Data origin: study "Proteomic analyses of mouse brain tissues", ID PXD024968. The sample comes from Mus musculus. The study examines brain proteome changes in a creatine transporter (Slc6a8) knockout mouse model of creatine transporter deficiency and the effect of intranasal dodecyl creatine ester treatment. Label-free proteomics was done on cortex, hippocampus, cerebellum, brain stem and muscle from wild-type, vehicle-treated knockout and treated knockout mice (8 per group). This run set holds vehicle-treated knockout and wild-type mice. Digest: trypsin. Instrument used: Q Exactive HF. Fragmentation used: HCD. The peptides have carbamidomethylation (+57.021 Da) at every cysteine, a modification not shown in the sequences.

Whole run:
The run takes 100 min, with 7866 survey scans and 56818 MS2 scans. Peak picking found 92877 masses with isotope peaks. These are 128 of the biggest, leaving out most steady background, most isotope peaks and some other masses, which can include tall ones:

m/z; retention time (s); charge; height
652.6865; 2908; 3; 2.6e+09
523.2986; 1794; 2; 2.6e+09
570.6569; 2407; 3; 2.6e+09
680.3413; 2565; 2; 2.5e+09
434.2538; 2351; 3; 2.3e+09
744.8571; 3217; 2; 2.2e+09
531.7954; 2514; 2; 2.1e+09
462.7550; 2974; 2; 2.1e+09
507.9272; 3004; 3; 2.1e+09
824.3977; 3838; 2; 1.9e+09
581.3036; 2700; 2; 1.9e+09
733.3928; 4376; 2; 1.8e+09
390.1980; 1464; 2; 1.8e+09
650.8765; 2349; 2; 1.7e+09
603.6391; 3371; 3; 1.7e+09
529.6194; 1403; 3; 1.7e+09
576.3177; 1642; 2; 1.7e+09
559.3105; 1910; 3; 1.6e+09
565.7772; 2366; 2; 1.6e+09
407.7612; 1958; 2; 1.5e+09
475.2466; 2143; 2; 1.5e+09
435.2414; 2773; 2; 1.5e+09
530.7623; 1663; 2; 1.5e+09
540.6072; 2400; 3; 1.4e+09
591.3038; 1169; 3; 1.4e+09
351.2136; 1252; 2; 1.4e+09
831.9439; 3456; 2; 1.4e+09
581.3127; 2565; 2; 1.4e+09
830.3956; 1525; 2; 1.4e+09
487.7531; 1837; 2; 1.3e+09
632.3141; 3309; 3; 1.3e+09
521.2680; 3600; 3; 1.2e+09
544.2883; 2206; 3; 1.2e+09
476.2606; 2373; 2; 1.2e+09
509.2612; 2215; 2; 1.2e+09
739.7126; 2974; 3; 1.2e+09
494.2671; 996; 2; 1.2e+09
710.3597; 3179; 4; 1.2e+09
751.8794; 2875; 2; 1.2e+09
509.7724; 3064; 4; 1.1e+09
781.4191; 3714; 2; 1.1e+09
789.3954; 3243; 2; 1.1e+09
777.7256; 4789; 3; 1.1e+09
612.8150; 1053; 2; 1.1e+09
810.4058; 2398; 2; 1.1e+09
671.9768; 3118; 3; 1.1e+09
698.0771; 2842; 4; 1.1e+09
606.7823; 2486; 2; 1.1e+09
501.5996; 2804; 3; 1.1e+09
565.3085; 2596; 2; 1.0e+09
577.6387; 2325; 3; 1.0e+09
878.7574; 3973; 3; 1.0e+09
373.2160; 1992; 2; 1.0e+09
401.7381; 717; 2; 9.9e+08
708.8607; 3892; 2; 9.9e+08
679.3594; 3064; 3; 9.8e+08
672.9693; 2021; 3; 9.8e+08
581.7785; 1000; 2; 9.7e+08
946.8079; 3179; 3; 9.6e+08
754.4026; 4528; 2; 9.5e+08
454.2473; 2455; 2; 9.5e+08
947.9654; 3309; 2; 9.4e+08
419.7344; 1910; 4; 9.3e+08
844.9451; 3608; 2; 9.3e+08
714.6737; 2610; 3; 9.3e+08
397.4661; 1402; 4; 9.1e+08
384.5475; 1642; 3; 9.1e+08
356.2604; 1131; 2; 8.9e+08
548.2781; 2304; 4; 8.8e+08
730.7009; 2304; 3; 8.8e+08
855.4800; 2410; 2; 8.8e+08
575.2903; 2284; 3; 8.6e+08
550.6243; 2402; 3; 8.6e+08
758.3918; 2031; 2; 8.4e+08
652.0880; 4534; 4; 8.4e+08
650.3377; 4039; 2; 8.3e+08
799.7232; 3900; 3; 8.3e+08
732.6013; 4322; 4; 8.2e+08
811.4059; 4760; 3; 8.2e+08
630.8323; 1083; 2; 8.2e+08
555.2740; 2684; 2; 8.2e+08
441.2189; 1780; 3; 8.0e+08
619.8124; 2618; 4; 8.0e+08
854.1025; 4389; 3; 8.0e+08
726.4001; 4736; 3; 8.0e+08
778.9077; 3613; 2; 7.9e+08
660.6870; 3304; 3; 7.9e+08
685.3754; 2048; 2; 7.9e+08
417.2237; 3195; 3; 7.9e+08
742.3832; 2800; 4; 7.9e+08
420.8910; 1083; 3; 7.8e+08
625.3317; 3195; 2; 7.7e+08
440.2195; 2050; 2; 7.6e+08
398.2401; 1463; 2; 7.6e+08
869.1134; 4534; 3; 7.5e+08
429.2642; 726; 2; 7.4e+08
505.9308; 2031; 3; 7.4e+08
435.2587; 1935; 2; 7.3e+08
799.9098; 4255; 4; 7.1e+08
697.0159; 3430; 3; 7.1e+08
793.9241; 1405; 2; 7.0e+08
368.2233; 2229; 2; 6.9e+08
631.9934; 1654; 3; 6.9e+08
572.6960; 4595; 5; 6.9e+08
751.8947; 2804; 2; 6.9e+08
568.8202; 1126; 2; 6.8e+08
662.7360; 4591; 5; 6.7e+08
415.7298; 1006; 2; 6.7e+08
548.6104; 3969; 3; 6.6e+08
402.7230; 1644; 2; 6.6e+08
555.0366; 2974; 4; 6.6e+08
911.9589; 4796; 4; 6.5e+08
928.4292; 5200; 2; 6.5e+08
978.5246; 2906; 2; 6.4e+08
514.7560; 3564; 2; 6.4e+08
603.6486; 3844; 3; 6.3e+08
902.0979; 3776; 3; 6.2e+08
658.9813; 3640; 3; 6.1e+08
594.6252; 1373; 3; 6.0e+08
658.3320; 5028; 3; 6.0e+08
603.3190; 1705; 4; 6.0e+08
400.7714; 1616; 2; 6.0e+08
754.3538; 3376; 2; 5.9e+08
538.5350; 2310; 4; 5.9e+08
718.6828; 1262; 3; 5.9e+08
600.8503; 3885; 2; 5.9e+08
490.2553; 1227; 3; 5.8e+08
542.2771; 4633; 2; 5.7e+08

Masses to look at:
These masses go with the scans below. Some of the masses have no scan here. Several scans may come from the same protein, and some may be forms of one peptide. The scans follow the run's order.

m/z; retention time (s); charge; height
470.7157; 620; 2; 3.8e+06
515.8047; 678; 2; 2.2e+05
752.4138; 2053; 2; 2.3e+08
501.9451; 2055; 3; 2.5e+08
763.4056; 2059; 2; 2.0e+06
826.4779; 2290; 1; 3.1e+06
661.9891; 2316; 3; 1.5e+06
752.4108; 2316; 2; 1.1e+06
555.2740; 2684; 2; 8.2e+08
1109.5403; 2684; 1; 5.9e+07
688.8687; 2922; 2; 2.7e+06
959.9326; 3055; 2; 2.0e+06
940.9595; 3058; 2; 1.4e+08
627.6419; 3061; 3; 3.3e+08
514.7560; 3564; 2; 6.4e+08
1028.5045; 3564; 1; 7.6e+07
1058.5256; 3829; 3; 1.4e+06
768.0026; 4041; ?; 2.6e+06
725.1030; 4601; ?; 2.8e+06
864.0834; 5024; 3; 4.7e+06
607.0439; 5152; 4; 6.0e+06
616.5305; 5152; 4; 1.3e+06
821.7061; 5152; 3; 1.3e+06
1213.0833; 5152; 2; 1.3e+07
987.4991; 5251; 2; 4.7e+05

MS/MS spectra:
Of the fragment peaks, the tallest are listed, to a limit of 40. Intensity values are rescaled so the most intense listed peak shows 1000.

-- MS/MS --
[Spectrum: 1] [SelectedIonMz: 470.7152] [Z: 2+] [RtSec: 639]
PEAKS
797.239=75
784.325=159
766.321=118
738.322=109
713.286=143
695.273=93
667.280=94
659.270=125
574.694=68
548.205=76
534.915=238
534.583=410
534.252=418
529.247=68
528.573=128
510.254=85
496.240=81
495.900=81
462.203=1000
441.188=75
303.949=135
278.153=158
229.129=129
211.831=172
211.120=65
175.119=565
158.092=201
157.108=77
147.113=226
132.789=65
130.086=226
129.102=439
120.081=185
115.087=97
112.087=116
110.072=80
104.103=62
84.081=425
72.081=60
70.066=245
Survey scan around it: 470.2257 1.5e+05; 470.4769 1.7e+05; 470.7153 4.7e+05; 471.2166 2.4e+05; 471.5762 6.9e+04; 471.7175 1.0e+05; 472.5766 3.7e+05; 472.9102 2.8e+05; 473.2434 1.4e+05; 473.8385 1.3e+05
Suggested sequence: RACCFAR
Match probability: 99%
From: Sarcoplasmic/endoplasmic reticulum calcium ATPase 1 (Atp2a1, Q8R429)
Interpreted peaks: 462.203 [prec-NH3++] | 175.119 [y1] | 158.092 [y1-NH3] | 120.081 [imm F] | 784.325 [y6] | 713.286 [y5] | 229.129 [y2-NH3] | 766.321 [b6] | 112.087 [imm R-NH3] | 738.322 [a6] | 667.280 [a5] | 695.273 [b5] | 157.108 [y1-H2O] | 548.205 [b4] | 211.120 [b2-NH3]

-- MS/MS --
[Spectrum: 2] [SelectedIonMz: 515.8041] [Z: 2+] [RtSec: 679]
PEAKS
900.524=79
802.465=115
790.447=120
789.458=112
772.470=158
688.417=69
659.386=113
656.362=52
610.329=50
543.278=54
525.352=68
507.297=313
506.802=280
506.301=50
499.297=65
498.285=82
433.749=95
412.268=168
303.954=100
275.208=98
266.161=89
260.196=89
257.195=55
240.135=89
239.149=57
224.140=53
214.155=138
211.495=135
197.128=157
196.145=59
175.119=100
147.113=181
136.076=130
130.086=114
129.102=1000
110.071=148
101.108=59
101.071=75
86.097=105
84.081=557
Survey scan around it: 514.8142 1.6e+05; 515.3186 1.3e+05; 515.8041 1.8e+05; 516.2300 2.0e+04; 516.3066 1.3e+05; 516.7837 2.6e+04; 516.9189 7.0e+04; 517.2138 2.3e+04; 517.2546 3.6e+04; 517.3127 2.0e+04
Suggested sequence: QLTYIHKK
Match probability: 99%
From: Peroxisomal carnitine O-octanoyltransferase (Crot, Q9DC50)
Interpreted peaks: 129.102 [y1-H2O] | 84.081 [imm K-NH3] | 507.297 [prec-NH3++] | 506.802 [prec-H2O++] | 147.113 [y1] | 412.268 [y3] | 110.071 [imm H] | 214.155 [a2] | 136.076 [imm Y] | 130.086 [y1-NH3] | 789.458 [y6] | 86.097 [imm L/I] | 275.208 [y2] | 433.749 [b7-H2O++] | 101.071 [a1] | 688.417 [y5] | 525.352 [y4] | 101.108 [imm K] | 224.140 [b2-H2O]

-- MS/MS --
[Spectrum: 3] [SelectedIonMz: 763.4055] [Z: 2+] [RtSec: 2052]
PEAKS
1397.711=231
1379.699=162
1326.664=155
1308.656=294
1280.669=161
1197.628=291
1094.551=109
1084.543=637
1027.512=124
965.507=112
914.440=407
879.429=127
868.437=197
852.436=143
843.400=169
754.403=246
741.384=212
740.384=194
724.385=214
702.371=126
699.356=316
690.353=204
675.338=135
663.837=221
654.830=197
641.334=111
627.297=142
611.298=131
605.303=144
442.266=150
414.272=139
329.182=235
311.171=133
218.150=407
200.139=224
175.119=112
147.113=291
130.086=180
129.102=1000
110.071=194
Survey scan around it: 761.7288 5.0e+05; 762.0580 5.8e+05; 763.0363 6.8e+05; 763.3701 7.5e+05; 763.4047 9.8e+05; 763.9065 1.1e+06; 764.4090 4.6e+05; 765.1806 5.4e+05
Suggested sequence: none found

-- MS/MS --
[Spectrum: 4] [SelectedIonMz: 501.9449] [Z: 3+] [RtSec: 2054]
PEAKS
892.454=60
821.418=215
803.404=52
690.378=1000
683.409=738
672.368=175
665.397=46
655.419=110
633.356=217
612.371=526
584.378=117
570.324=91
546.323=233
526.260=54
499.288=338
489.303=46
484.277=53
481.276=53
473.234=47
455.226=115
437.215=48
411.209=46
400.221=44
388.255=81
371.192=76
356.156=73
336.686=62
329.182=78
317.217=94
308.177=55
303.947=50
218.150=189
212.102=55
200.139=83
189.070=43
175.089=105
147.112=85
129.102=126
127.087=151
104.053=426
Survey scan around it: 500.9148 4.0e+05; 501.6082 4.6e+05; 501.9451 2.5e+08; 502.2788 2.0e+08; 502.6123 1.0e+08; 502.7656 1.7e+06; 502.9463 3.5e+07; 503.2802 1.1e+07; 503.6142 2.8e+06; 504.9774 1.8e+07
Suggested sequence: KAEIGIAMGSGTAVAK
Match probability: 99%
From: Sarcoplasmic/endoplasmic reticulum calcium ATPase 1 (Atp2a1, Q8R429) (or a close relative)
Interpreted peaks: 690.378 [y8] | 683.409 [b7] | 612.371 [b6] | 104.053 [imm M] | 499.288 [b5] | 546.323 [y6] | 633.356 [y7] | 821.418 [y9] | 218.150 [y2] | 672.368 [y8-H2O] | 129.102 [y1-H2O] | 584.378 [a6] | 317.217 [y3] | 147.112 [y1] | 200.139 [b2] | 388.255 [y4] | 329.182 [b3] | 371.192 [internal-AEIG] | 336.686 [y8-H2O++] | 892.454 [y10] | 308.177 [y7-H2O++] | 481.276 [b5-H2O] | 803.404 [y9-H2O] | 411.209 [y9++] | 665.397 [b7-H2O] | 489.303 [y5] | 189.070 [internal-MG]

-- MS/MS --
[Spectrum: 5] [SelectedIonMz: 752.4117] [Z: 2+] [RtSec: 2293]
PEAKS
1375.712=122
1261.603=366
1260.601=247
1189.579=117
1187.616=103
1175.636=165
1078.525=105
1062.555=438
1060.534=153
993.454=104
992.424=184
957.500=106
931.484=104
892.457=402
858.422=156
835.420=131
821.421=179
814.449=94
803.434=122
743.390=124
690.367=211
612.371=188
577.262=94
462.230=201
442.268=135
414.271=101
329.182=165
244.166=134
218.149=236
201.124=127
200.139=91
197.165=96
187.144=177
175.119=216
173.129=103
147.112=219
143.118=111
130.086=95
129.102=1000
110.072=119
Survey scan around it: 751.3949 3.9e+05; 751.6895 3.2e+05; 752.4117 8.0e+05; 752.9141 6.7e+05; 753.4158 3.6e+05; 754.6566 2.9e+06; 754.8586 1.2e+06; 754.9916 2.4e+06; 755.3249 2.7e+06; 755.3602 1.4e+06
The same neutral mass as scan 4, in a different charge state, but 4 min later. Shared peaks include that scan's b2, b3, b6, y1, y2, y8, y9 and y10.
Suggested sequence: KAEIGIAMGSGTAVAK
Match probability: 99%
From: Sarcoplasmic/endoplasmic reticulum calcium ATPase 1 (Atp2a1, Q8R429) (or a close relative)
Interpreted peaks: 129.102 [y1-H2O] | 1062.555 [y12] | 892.457 [y10] | 218.149 [y2] | 147.112 [y1] | 690.367 [y8] | 612.371 [b6] | 821.421 [y9] | 1175.636 [y13] | 329.182 [b3] | 442.268 [b4] | 201.124 [y2-NH3] | 1375.712 [y15] | 1187.616 [b13] | 414.271 [a4] | 130.086 [y1-NH3] | 814.449 [b8] | 200.139 [b2]

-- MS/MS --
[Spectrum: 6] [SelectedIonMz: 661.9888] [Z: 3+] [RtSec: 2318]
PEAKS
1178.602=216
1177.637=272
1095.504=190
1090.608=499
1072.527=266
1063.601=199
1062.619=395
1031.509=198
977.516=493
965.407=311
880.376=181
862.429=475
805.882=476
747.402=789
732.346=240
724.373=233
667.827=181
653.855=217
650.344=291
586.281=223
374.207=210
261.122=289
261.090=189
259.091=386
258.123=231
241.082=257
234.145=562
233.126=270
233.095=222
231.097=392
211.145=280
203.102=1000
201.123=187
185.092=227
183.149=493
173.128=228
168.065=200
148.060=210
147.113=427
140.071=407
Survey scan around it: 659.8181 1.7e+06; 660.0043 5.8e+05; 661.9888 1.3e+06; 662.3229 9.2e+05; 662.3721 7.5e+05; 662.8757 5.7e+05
Suggested sequence: YPLFEGQETGKKETVEE
Match probability: 90%
From: Glycine--tRNA ligase (Gars1, Q9CZD3)
Interpreted peaks: 805.882 [y14++] | 862.429 [y15++] | 259.091 [y2-H2O] | 261.122 [b2] | 233.126 [a2] | 732.346 [y13++] | 148.060 [y1] | 374.207 [b3] | 667.827 [y12++]

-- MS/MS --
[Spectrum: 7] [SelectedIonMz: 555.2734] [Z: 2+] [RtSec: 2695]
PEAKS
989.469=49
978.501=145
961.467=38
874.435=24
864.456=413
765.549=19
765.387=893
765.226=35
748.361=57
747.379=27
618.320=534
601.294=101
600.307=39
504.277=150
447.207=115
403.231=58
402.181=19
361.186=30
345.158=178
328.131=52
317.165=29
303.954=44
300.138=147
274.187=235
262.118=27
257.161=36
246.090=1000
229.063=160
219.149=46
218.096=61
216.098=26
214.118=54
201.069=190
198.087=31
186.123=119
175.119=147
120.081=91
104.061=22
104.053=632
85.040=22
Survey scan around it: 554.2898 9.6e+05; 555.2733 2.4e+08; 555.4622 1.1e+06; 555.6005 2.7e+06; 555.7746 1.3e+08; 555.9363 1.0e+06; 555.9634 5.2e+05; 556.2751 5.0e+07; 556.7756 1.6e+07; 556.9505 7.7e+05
Suggested sequence: MNVFNTEVR
Match probability: 99%
From: Sarcoplasmic/endoplasmic reticulum calcium ATPase 1 (Atp2a1, Q8R429)
Interpreted peaks: 246.090 [b2] | 765.387 [y6] | 104.053 [imm M] | 618.320 [y5] | 864.456 [y7] | 274.187 [y2] | 345.158 [b3] | 229.063 [b2-NH3] | 504.277 [y4] | 175.119 [y1] | 978.501 [y8] | 186.123 [internal-NV-CO] | 601.294 [y5-NH3] | 120.081 [imm F] | 218.096 [a2] | 403.231 [y3] | 748.361 [y6-NH3] | 214.118 [internal-NV] | 328.131 [b3-NH3] | 600.307 [y5-H2O] | 961.467 [y8-NH3] | 257.161 [y2-NH3] | 198.087 [internal-NT-H2O] | 361.186 [internal-NVF] | 317.165 [a3] | 747.379 [y6-H2O] | 262.118 [internal-FN] | 216.098 [internal-NT]

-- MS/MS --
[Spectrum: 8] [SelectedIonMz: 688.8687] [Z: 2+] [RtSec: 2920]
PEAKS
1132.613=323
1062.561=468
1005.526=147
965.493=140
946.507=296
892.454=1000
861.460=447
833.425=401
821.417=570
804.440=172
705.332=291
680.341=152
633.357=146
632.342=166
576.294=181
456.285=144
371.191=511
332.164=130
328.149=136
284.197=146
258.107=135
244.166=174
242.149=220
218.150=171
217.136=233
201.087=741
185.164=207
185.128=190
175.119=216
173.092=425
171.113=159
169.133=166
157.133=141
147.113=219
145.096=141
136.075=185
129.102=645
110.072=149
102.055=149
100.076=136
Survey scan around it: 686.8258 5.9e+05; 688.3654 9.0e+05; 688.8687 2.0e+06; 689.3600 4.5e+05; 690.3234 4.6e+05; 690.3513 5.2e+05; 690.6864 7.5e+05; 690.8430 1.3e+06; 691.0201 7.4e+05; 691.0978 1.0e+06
Suggested sequence: IMSVIKEWGTGR
Match probability: 95%
From: Sarcoplasmic/endoplasmic reticulum calcium ATPase 1 (Atp2a1, Q8R429)
Interpreted peaks: 833.425 [y7] | 1132.613 [y10] | 946.507 [y8] | 705.332 [y6] | 217.136 [a2] | 175.119 [y1] | 576.294 [y5] | 102.055 [imm E] | 332.164 [b3]
Probably co-isolated: AEIGIAMGSGTAVAK (2+), giving 147.113 [y1] | 201.087 [b2] | 218.150 [y2] | 371.191 [b4] | 633.357 [y7] | 821.417 [y9] | 892.454 [y10] | 1062.561 [y12]

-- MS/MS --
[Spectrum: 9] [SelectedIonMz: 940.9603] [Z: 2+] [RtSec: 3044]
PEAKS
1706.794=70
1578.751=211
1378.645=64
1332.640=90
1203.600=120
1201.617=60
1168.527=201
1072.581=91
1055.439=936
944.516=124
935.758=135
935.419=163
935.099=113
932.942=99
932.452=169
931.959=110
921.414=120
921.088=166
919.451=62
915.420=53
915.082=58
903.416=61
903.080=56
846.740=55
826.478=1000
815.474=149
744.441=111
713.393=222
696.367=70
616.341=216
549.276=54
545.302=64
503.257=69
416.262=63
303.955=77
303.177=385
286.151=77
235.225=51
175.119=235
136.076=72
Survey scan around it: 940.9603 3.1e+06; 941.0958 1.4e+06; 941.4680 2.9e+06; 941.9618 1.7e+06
Suggested sequence: AYTGREFDDLPLAEQR
Match probability: 99%
From: Sarcoplasmic/endoplasmic reticulum calcium ATPase 1 (Atp2a1, Q8R429)
Interpreted peaks: 826.478 [y7] | 1055.439 [b9] | 303.177 [y2] | 175.119 [y1] | 713.393 [y6] | 616.341 [y5] | 1578.751 [b14] | 1168.527 [b10] | 932.452 [prec-NH3++] | 1203.600 [y10] | 931.959 [prec-H2O++] | 1332.640 [y11] | 286.151 [y2-NH3] | 136.076 [imm Y] | 696.367 [y6-NH3] | 1706.794 [b15] | 503.257 [y4] | 549.276 [b5]

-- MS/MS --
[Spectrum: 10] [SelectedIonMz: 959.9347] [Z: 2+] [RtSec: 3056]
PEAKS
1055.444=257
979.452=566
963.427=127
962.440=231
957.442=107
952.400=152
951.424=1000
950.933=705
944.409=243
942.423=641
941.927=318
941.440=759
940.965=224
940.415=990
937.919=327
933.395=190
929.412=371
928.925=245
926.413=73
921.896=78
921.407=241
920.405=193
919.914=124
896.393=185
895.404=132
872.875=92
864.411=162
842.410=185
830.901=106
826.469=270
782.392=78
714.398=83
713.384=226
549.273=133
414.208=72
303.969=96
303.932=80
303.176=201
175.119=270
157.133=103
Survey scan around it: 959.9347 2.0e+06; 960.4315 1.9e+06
Suggested sequence: AYTGREFDDLPLAEQR with a calcium ion in place of two protons (+37.947 Da); the site is not settled
Match probability: 40%
From: Sarcoplasmic/endoplasmic reticulum calcium ATPase 1 (Atp2a1, Q8R429), if the peptide is right
Interpreted peaks: 951.424 [prec-NH3++] | 940.415 [b8] | 950.933 [prec-H2O++] | 979.452 [y8] | 175.119 [y1] | 826.469 [y7] | 962.440 [y8-NH3] | 713.384 [y6] | 303.176 [y2] | 549.273 [b5] | 872.875 [b15++] | 414.208 [y3-H2O]

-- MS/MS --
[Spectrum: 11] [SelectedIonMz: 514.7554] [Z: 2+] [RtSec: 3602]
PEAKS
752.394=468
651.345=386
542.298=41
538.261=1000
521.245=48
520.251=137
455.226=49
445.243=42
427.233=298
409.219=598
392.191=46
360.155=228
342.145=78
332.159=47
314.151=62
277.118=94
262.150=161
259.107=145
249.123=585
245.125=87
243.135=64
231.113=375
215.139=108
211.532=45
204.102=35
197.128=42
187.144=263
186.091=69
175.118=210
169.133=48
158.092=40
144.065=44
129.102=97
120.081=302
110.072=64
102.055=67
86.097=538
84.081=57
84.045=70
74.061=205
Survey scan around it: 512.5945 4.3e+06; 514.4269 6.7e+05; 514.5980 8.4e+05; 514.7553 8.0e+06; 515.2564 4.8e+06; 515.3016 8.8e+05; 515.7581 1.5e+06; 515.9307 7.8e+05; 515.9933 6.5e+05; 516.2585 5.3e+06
Suggested sequence: EFTLEFSR
Match probability: 99%
From: Sarcoplasmic/endoplasmic reticulum calcium ATPase 1 (Atp2a1, Q8R429) (or a close relative)
Interpreted peaks: 538.261 [y4] | 409.219 [y3] | 249.123 [a2] | 86.097 [imm L/I] | 752.394 [y6] | 651.345 [y5] | 120.081 [imm F] | 187.144 [internal-TL-CO] | 360.155 [b3-H2O] | 175.118 [y1] | 74.061 [imm T] | 262.150 [y2] | 259.107 [b2-H2O] | 520.251 [y4-H2O] | 215.139 [internal-TL] | 277.118 [b2] | 245.125 [y2-NH3] | 84.045 [imm E-H2O] | 102.055 [a1] | 243.135 [internal-LE] | 392.191 [y3-NH3] | 197.128 [internal-TL-H2O] | 158.092 [y1-NH3]

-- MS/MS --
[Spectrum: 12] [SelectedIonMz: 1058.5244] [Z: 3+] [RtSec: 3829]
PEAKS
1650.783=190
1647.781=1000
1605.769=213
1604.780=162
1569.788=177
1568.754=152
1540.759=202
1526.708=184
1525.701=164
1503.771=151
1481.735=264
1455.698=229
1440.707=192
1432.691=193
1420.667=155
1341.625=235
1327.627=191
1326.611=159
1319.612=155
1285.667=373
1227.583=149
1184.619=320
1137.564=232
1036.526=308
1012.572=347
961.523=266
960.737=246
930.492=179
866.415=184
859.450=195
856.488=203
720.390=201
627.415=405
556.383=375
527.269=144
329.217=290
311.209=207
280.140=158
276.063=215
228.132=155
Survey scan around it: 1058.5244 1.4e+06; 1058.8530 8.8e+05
Suggested sequence: SKIVEYLQSYDEITAM(ox)TGDGVNDAPALKK selected as M+1
Match probability: 60%
Next best: SKIVEYLQ(deam)SYDEITAM(ox)TGDGVNDAPALKK (prob. 15%)
The extra dalton could be deamidation or an isotope peak.
From: Sarcoplasmic/endoplasmic reticulum calcium ATPase 1 (Atp2a1, Q8R429), if the peptide is right
Interpreted peaks for the first candidate: 627.415 [y6] | 556.383 [y5] | 1285.667 [y13] | 1012.572 [y10] | 1184.619 [y12] | 329.217 [b3] | 961.523 [b8] | 1455.698 [b12] | 311.209 [b3-H2O] | 856.488 [y8] | 720.390 [b6] | 859.450 [y17++] | 1432.691 [y14] | 1440.707 [b27-H2O++] | 1604.780 [y16] | 1568.754 [b13] | 1503.771 [y15]

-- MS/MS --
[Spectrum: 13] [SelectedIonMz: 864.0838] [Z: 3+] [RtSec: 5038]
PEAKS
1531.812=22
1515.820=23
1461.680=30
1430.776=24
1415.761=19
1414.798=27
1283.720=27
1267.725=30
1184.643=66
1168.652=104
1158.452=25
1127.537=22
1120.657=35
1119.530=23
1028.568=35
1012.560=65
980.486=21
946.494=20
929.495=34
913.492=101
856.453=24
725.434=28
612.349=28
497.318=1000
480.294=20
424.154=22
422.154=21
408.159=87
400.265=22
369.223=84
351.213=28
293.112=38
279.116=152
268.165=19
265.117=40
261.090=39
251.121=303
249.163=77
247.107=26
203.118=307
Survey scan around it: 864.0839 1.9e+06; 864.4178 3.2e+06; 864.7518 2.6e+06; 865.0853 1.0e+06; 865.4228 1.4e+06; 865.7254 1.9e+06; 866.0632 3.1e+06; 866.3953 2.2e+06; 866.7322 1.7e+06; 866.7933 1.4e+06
Suggested sequence: FMEYEM(ox)DLTFVGVVGMLDPPRK
Match probability: 98%
From: Sarcoplasmic/endoplasmic reticulum calcium ATPase 1 (Atp2a1, Q8R429)
Interpreted peaks: 497.318 [y4] | 251.121 [a2] | 279.116 [b2] | 1168.652 [y11] | 913.492 [y8] | 408.159 [b3] | 249.163 [y4++] | 1012.560 [y9] | 265.117 [internal-EY-CO] | 261.090 [internal-ME] | 293.112 [internal-EY] | 1267.725 [y12] | 351.213 [internal-PPR] | 725.434 [y6] | 612.349 [y5] | 1414.798 [y13] | 1158.452 [b9-H2O] | 1515.820 [y14] | 424.154 [internal-MEY] | 400.265 [y3] | 422.154 [internal-EYE] | 480.294 [y4-NH3]

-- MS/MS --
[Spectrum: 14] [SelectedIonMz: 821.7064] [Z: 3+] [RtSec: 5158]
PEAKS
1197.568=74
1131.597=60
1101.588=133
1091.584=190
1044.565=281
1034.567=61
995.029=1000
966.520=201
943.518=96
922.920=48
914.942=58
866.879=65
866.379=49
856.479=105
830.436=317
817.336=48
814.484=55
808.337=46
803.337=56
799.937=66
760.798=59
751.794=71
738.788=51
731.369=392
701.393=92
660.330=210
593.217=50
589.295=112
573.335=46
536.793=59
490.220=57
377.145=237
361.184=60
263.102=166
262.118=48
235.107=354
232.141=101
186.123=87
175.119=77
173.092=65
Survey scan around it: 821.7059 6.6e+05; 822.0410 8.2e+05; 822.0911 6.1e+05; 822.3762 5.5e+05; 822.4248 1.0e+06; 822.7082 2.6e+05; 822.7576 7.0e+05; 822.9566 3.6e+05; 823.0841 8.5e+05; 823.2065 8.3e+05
Suggested sequence: TASEMVLADDNFSTIVAAVEEGR with a calcium ion in place of two protons (+37.947 Da); the site is not settled
Match probability: 90%
From: Sarcoplasmic/endoplasmic reticulum calcium ATPase 1 (Atp2a1, Q8R429) (or a close relative)
Interpreted peaks: 731.369 [y7] | 830.436 [y8] | 1044.565 [y10] | 660.330 [y6] | 589.295 [y5] | 232.141 [y2] | 943.518 [y9] | 175.119 [y1] | 173.092 [b2] | 866.879 [y16++ M+1] | 1131.597 [y11] | 361.184 [y3] | 490.220 [y4] | 866.379 [y16++] | 922.920 [y17++]

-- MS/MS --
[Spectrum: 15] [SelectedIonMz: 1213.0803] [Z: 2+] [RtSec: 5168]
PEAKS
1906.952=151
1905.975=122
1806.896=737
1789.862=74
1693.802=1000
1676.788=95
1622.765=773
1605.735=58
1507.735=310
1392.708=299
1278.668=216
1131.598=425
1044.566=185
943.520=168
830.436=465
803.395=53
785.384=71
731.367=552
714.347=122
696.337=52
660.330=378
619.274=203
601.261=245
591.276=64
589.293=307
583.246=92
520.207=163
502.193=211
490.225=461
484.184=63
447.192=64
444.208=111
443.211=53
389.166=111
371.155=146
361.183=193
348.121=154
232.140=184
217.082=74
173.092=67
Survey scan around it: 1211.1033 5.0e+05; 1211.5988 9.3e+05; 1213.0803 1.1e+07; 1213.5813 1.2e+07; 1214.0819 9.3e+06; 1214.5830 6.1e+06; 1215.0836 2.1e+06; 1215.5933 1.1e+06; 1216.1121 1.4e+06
Relative to scan 14, this peptide measures about 37.95 Da lighter. The peaks in common include that scan's y4, y5, y6, y7, y8, y9, y10 and y11.
Suggested sequence: TASEMVLADDNFSTIVAAVEEGR
Match probability: 99%
From: Sarcoplasmic/endoplasmic reticulum calcium ATPase 1 (Atp2a1, Q8R429) (or a close relative)
Interpreted peaks: 1693.802 [y16] | 1622.765 [y15] | 1806.896 [y17] | 731.367 [y7] | 830.436 [y8] | 490.225 [y4] | 1131.598 [y11] | 660.330 [y6] | 1507.735 [y14] | 589.293 [y5] | 1392.708 [y13] | 601.261 [b6-H2O] | 1278.668 [y12] | 502.193 [b5-H2O] | 619.274 [b6] | 361.183 [y3] | 1044.566 [y10] | 232.140 [y2] | 943.520 [y9] | 520.207 [b5] | 348.121 [internal-SEM] | 371.155 [b4-H2O] | 714.347 [b7-H2O] | 389.166 [b4] | 1676.788 [b16-H2O] | 217.082 [internal-SE] | 1789.862 [y17-NH3] | 785.384 [b8-H2O] | 173.092 [b2] | 447.192 [internal-SEMV] | 591.276 [a6] | 1605.735 [y15-NH3] | 803.395 [b8]

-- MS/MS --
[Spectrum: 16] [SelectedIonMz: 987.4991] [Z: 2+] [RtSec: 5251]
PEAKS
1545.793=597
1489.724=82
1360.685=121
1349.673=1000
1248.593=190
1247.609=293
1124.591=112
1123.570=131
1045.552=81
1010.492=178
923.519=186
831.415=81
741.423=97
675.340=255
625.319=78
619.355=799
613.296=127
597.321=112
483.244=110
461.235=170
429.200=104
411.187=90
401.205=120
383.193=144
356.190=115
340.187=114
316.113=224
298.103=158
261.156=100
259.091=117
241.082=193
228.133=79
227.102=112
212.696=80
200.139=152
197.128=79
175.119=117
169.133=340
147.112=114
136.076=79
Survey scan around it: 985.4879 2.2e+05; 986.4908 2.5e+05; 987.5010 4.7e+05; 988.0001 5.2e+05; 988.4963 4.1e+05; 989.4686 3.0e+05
Suggested sequence: EEGLPVPELFEDPLFSR
Match probability: 99%
From: Peroxisomal carnitine O-octanoyltransferase (Crot, Q9DC50)
Interpreted peaks: 1349.673 [y11] | 619.355 [y5] | 1545.793 [y13] | 169.133 [internal-PV-CO] | 675.340 [y11++] | 316.113 [b3] | 241.082 [b2-H2O] | 1010.492 [y8] | 298.103 [b3-H2O] | 1123.570 [y9] | 401.205 [a4] | 175.119 [y1] | 259.091 [b2] | 340.187 [internal-PEL] | 597.321 [a6] | 227.102 [internal-PE] | 429.200 [b4] | 411.187 [b4-H2O] | 197.128 [internal-PV] | 625.319 [b6]

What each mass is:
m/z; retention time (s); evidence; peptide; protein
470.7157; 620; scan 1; RACCFAR; Atp2a1
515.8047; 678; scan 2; QLTYIHKK; Crot
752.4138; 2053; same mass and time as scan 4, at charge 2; KAEIGIAMGSGTAVAK; Atp2a1 (or a close relative)
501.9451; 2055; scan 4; KAEIGIAMGSGTAVAK; Atp2a1 (or a close relative)
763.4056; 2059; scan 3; unlabelled; -
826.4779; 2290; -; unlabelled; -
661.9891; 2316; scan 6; YPLFEGQETGKKETVEE; Gars1
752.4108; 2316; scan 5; KAEIGIAMGSGTAVAK; Atp2a1 (or a close relative)
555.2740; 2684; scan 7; MNVFNTEVR; Atp2a1
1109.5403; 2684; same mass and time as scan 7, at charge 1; MNVFNTEVR; Atp2a1
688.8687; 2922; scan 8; IMSVIKEWGTGR; Atp2a1
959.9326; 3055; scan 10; AYTGREFDDLPLAEQR with a calcium ion in place of two protons (+37.947 Da) (unlocalised) (only a guess); Atp2a1, if the peptide is right
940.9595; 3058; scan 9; AYTGREFDDLPLAEQR; Atp2a1
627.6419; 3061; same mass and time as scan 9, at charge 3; AYTGREFDDLPLAEQR; Atp2a1
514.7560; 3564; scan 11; EFTLEFSR; Atp2a1 (or a close relative)
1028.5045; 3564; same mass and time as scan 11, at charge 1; EFTLEFSR; Atp2a1 (or a close relative)
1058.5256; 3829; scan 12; SKIVEYLQSYDEITAM(ox)TGDGVNDAPALKK selected as M+1 (uncertain); Atp2a1, if the peptide is right
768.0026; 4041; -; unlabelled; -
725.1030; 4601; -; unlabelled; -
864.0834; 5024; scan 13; FMEYEM(ox)DLTFVGVVGMLDPPRK; Atp2a1
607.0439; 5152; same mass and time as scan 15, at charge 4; TASEMVLADDNFSTIVAAVEEGR; Atp2a1 (or a close relative)
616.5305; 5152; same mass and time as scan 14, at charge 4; TASEMVLADDNFSTIVAAVEEGR and a calcium ion in place of two protons (+37.947 Da), position not fixed by the fragments; Atp2a1 (or a close relative)
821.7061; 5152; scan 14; TASEMVLADDNFSTIVAAVEEGR + a calcium ion in place of two protons (+37.947 Da) (site open); Atp2a1 (or a close relative)
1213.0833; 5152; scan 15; TASEMVLADDNFSTIVAAVEEGR; Atp2a1 (or a close relative)
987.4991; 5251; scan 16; EEGLPVPELFEDPLFSR; Crot

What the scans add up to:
- Scans 1, 4, 5, 7, 8, 9, 11, 13, 14 and 15: 8 peptides of Sarcoplasmic/endoplasmic reticulum calcium ATPase 1 (Atp2a1, Q8R429). These scans cover residues 452-460, 482-489, 545-556, 584-605, 652-667, 672-678 and 713-751 of its 994 residues. 3 of the peptides could also come from a close relative. Scans 10 and 12 may belong here too.
- Scans 2 and 16: 2 peptides of Peroxisomal carnitine O-octanoyltransferase (Crot, Q9DC50). These scans cover residues 220-227 and 516-532 of its 612 residues.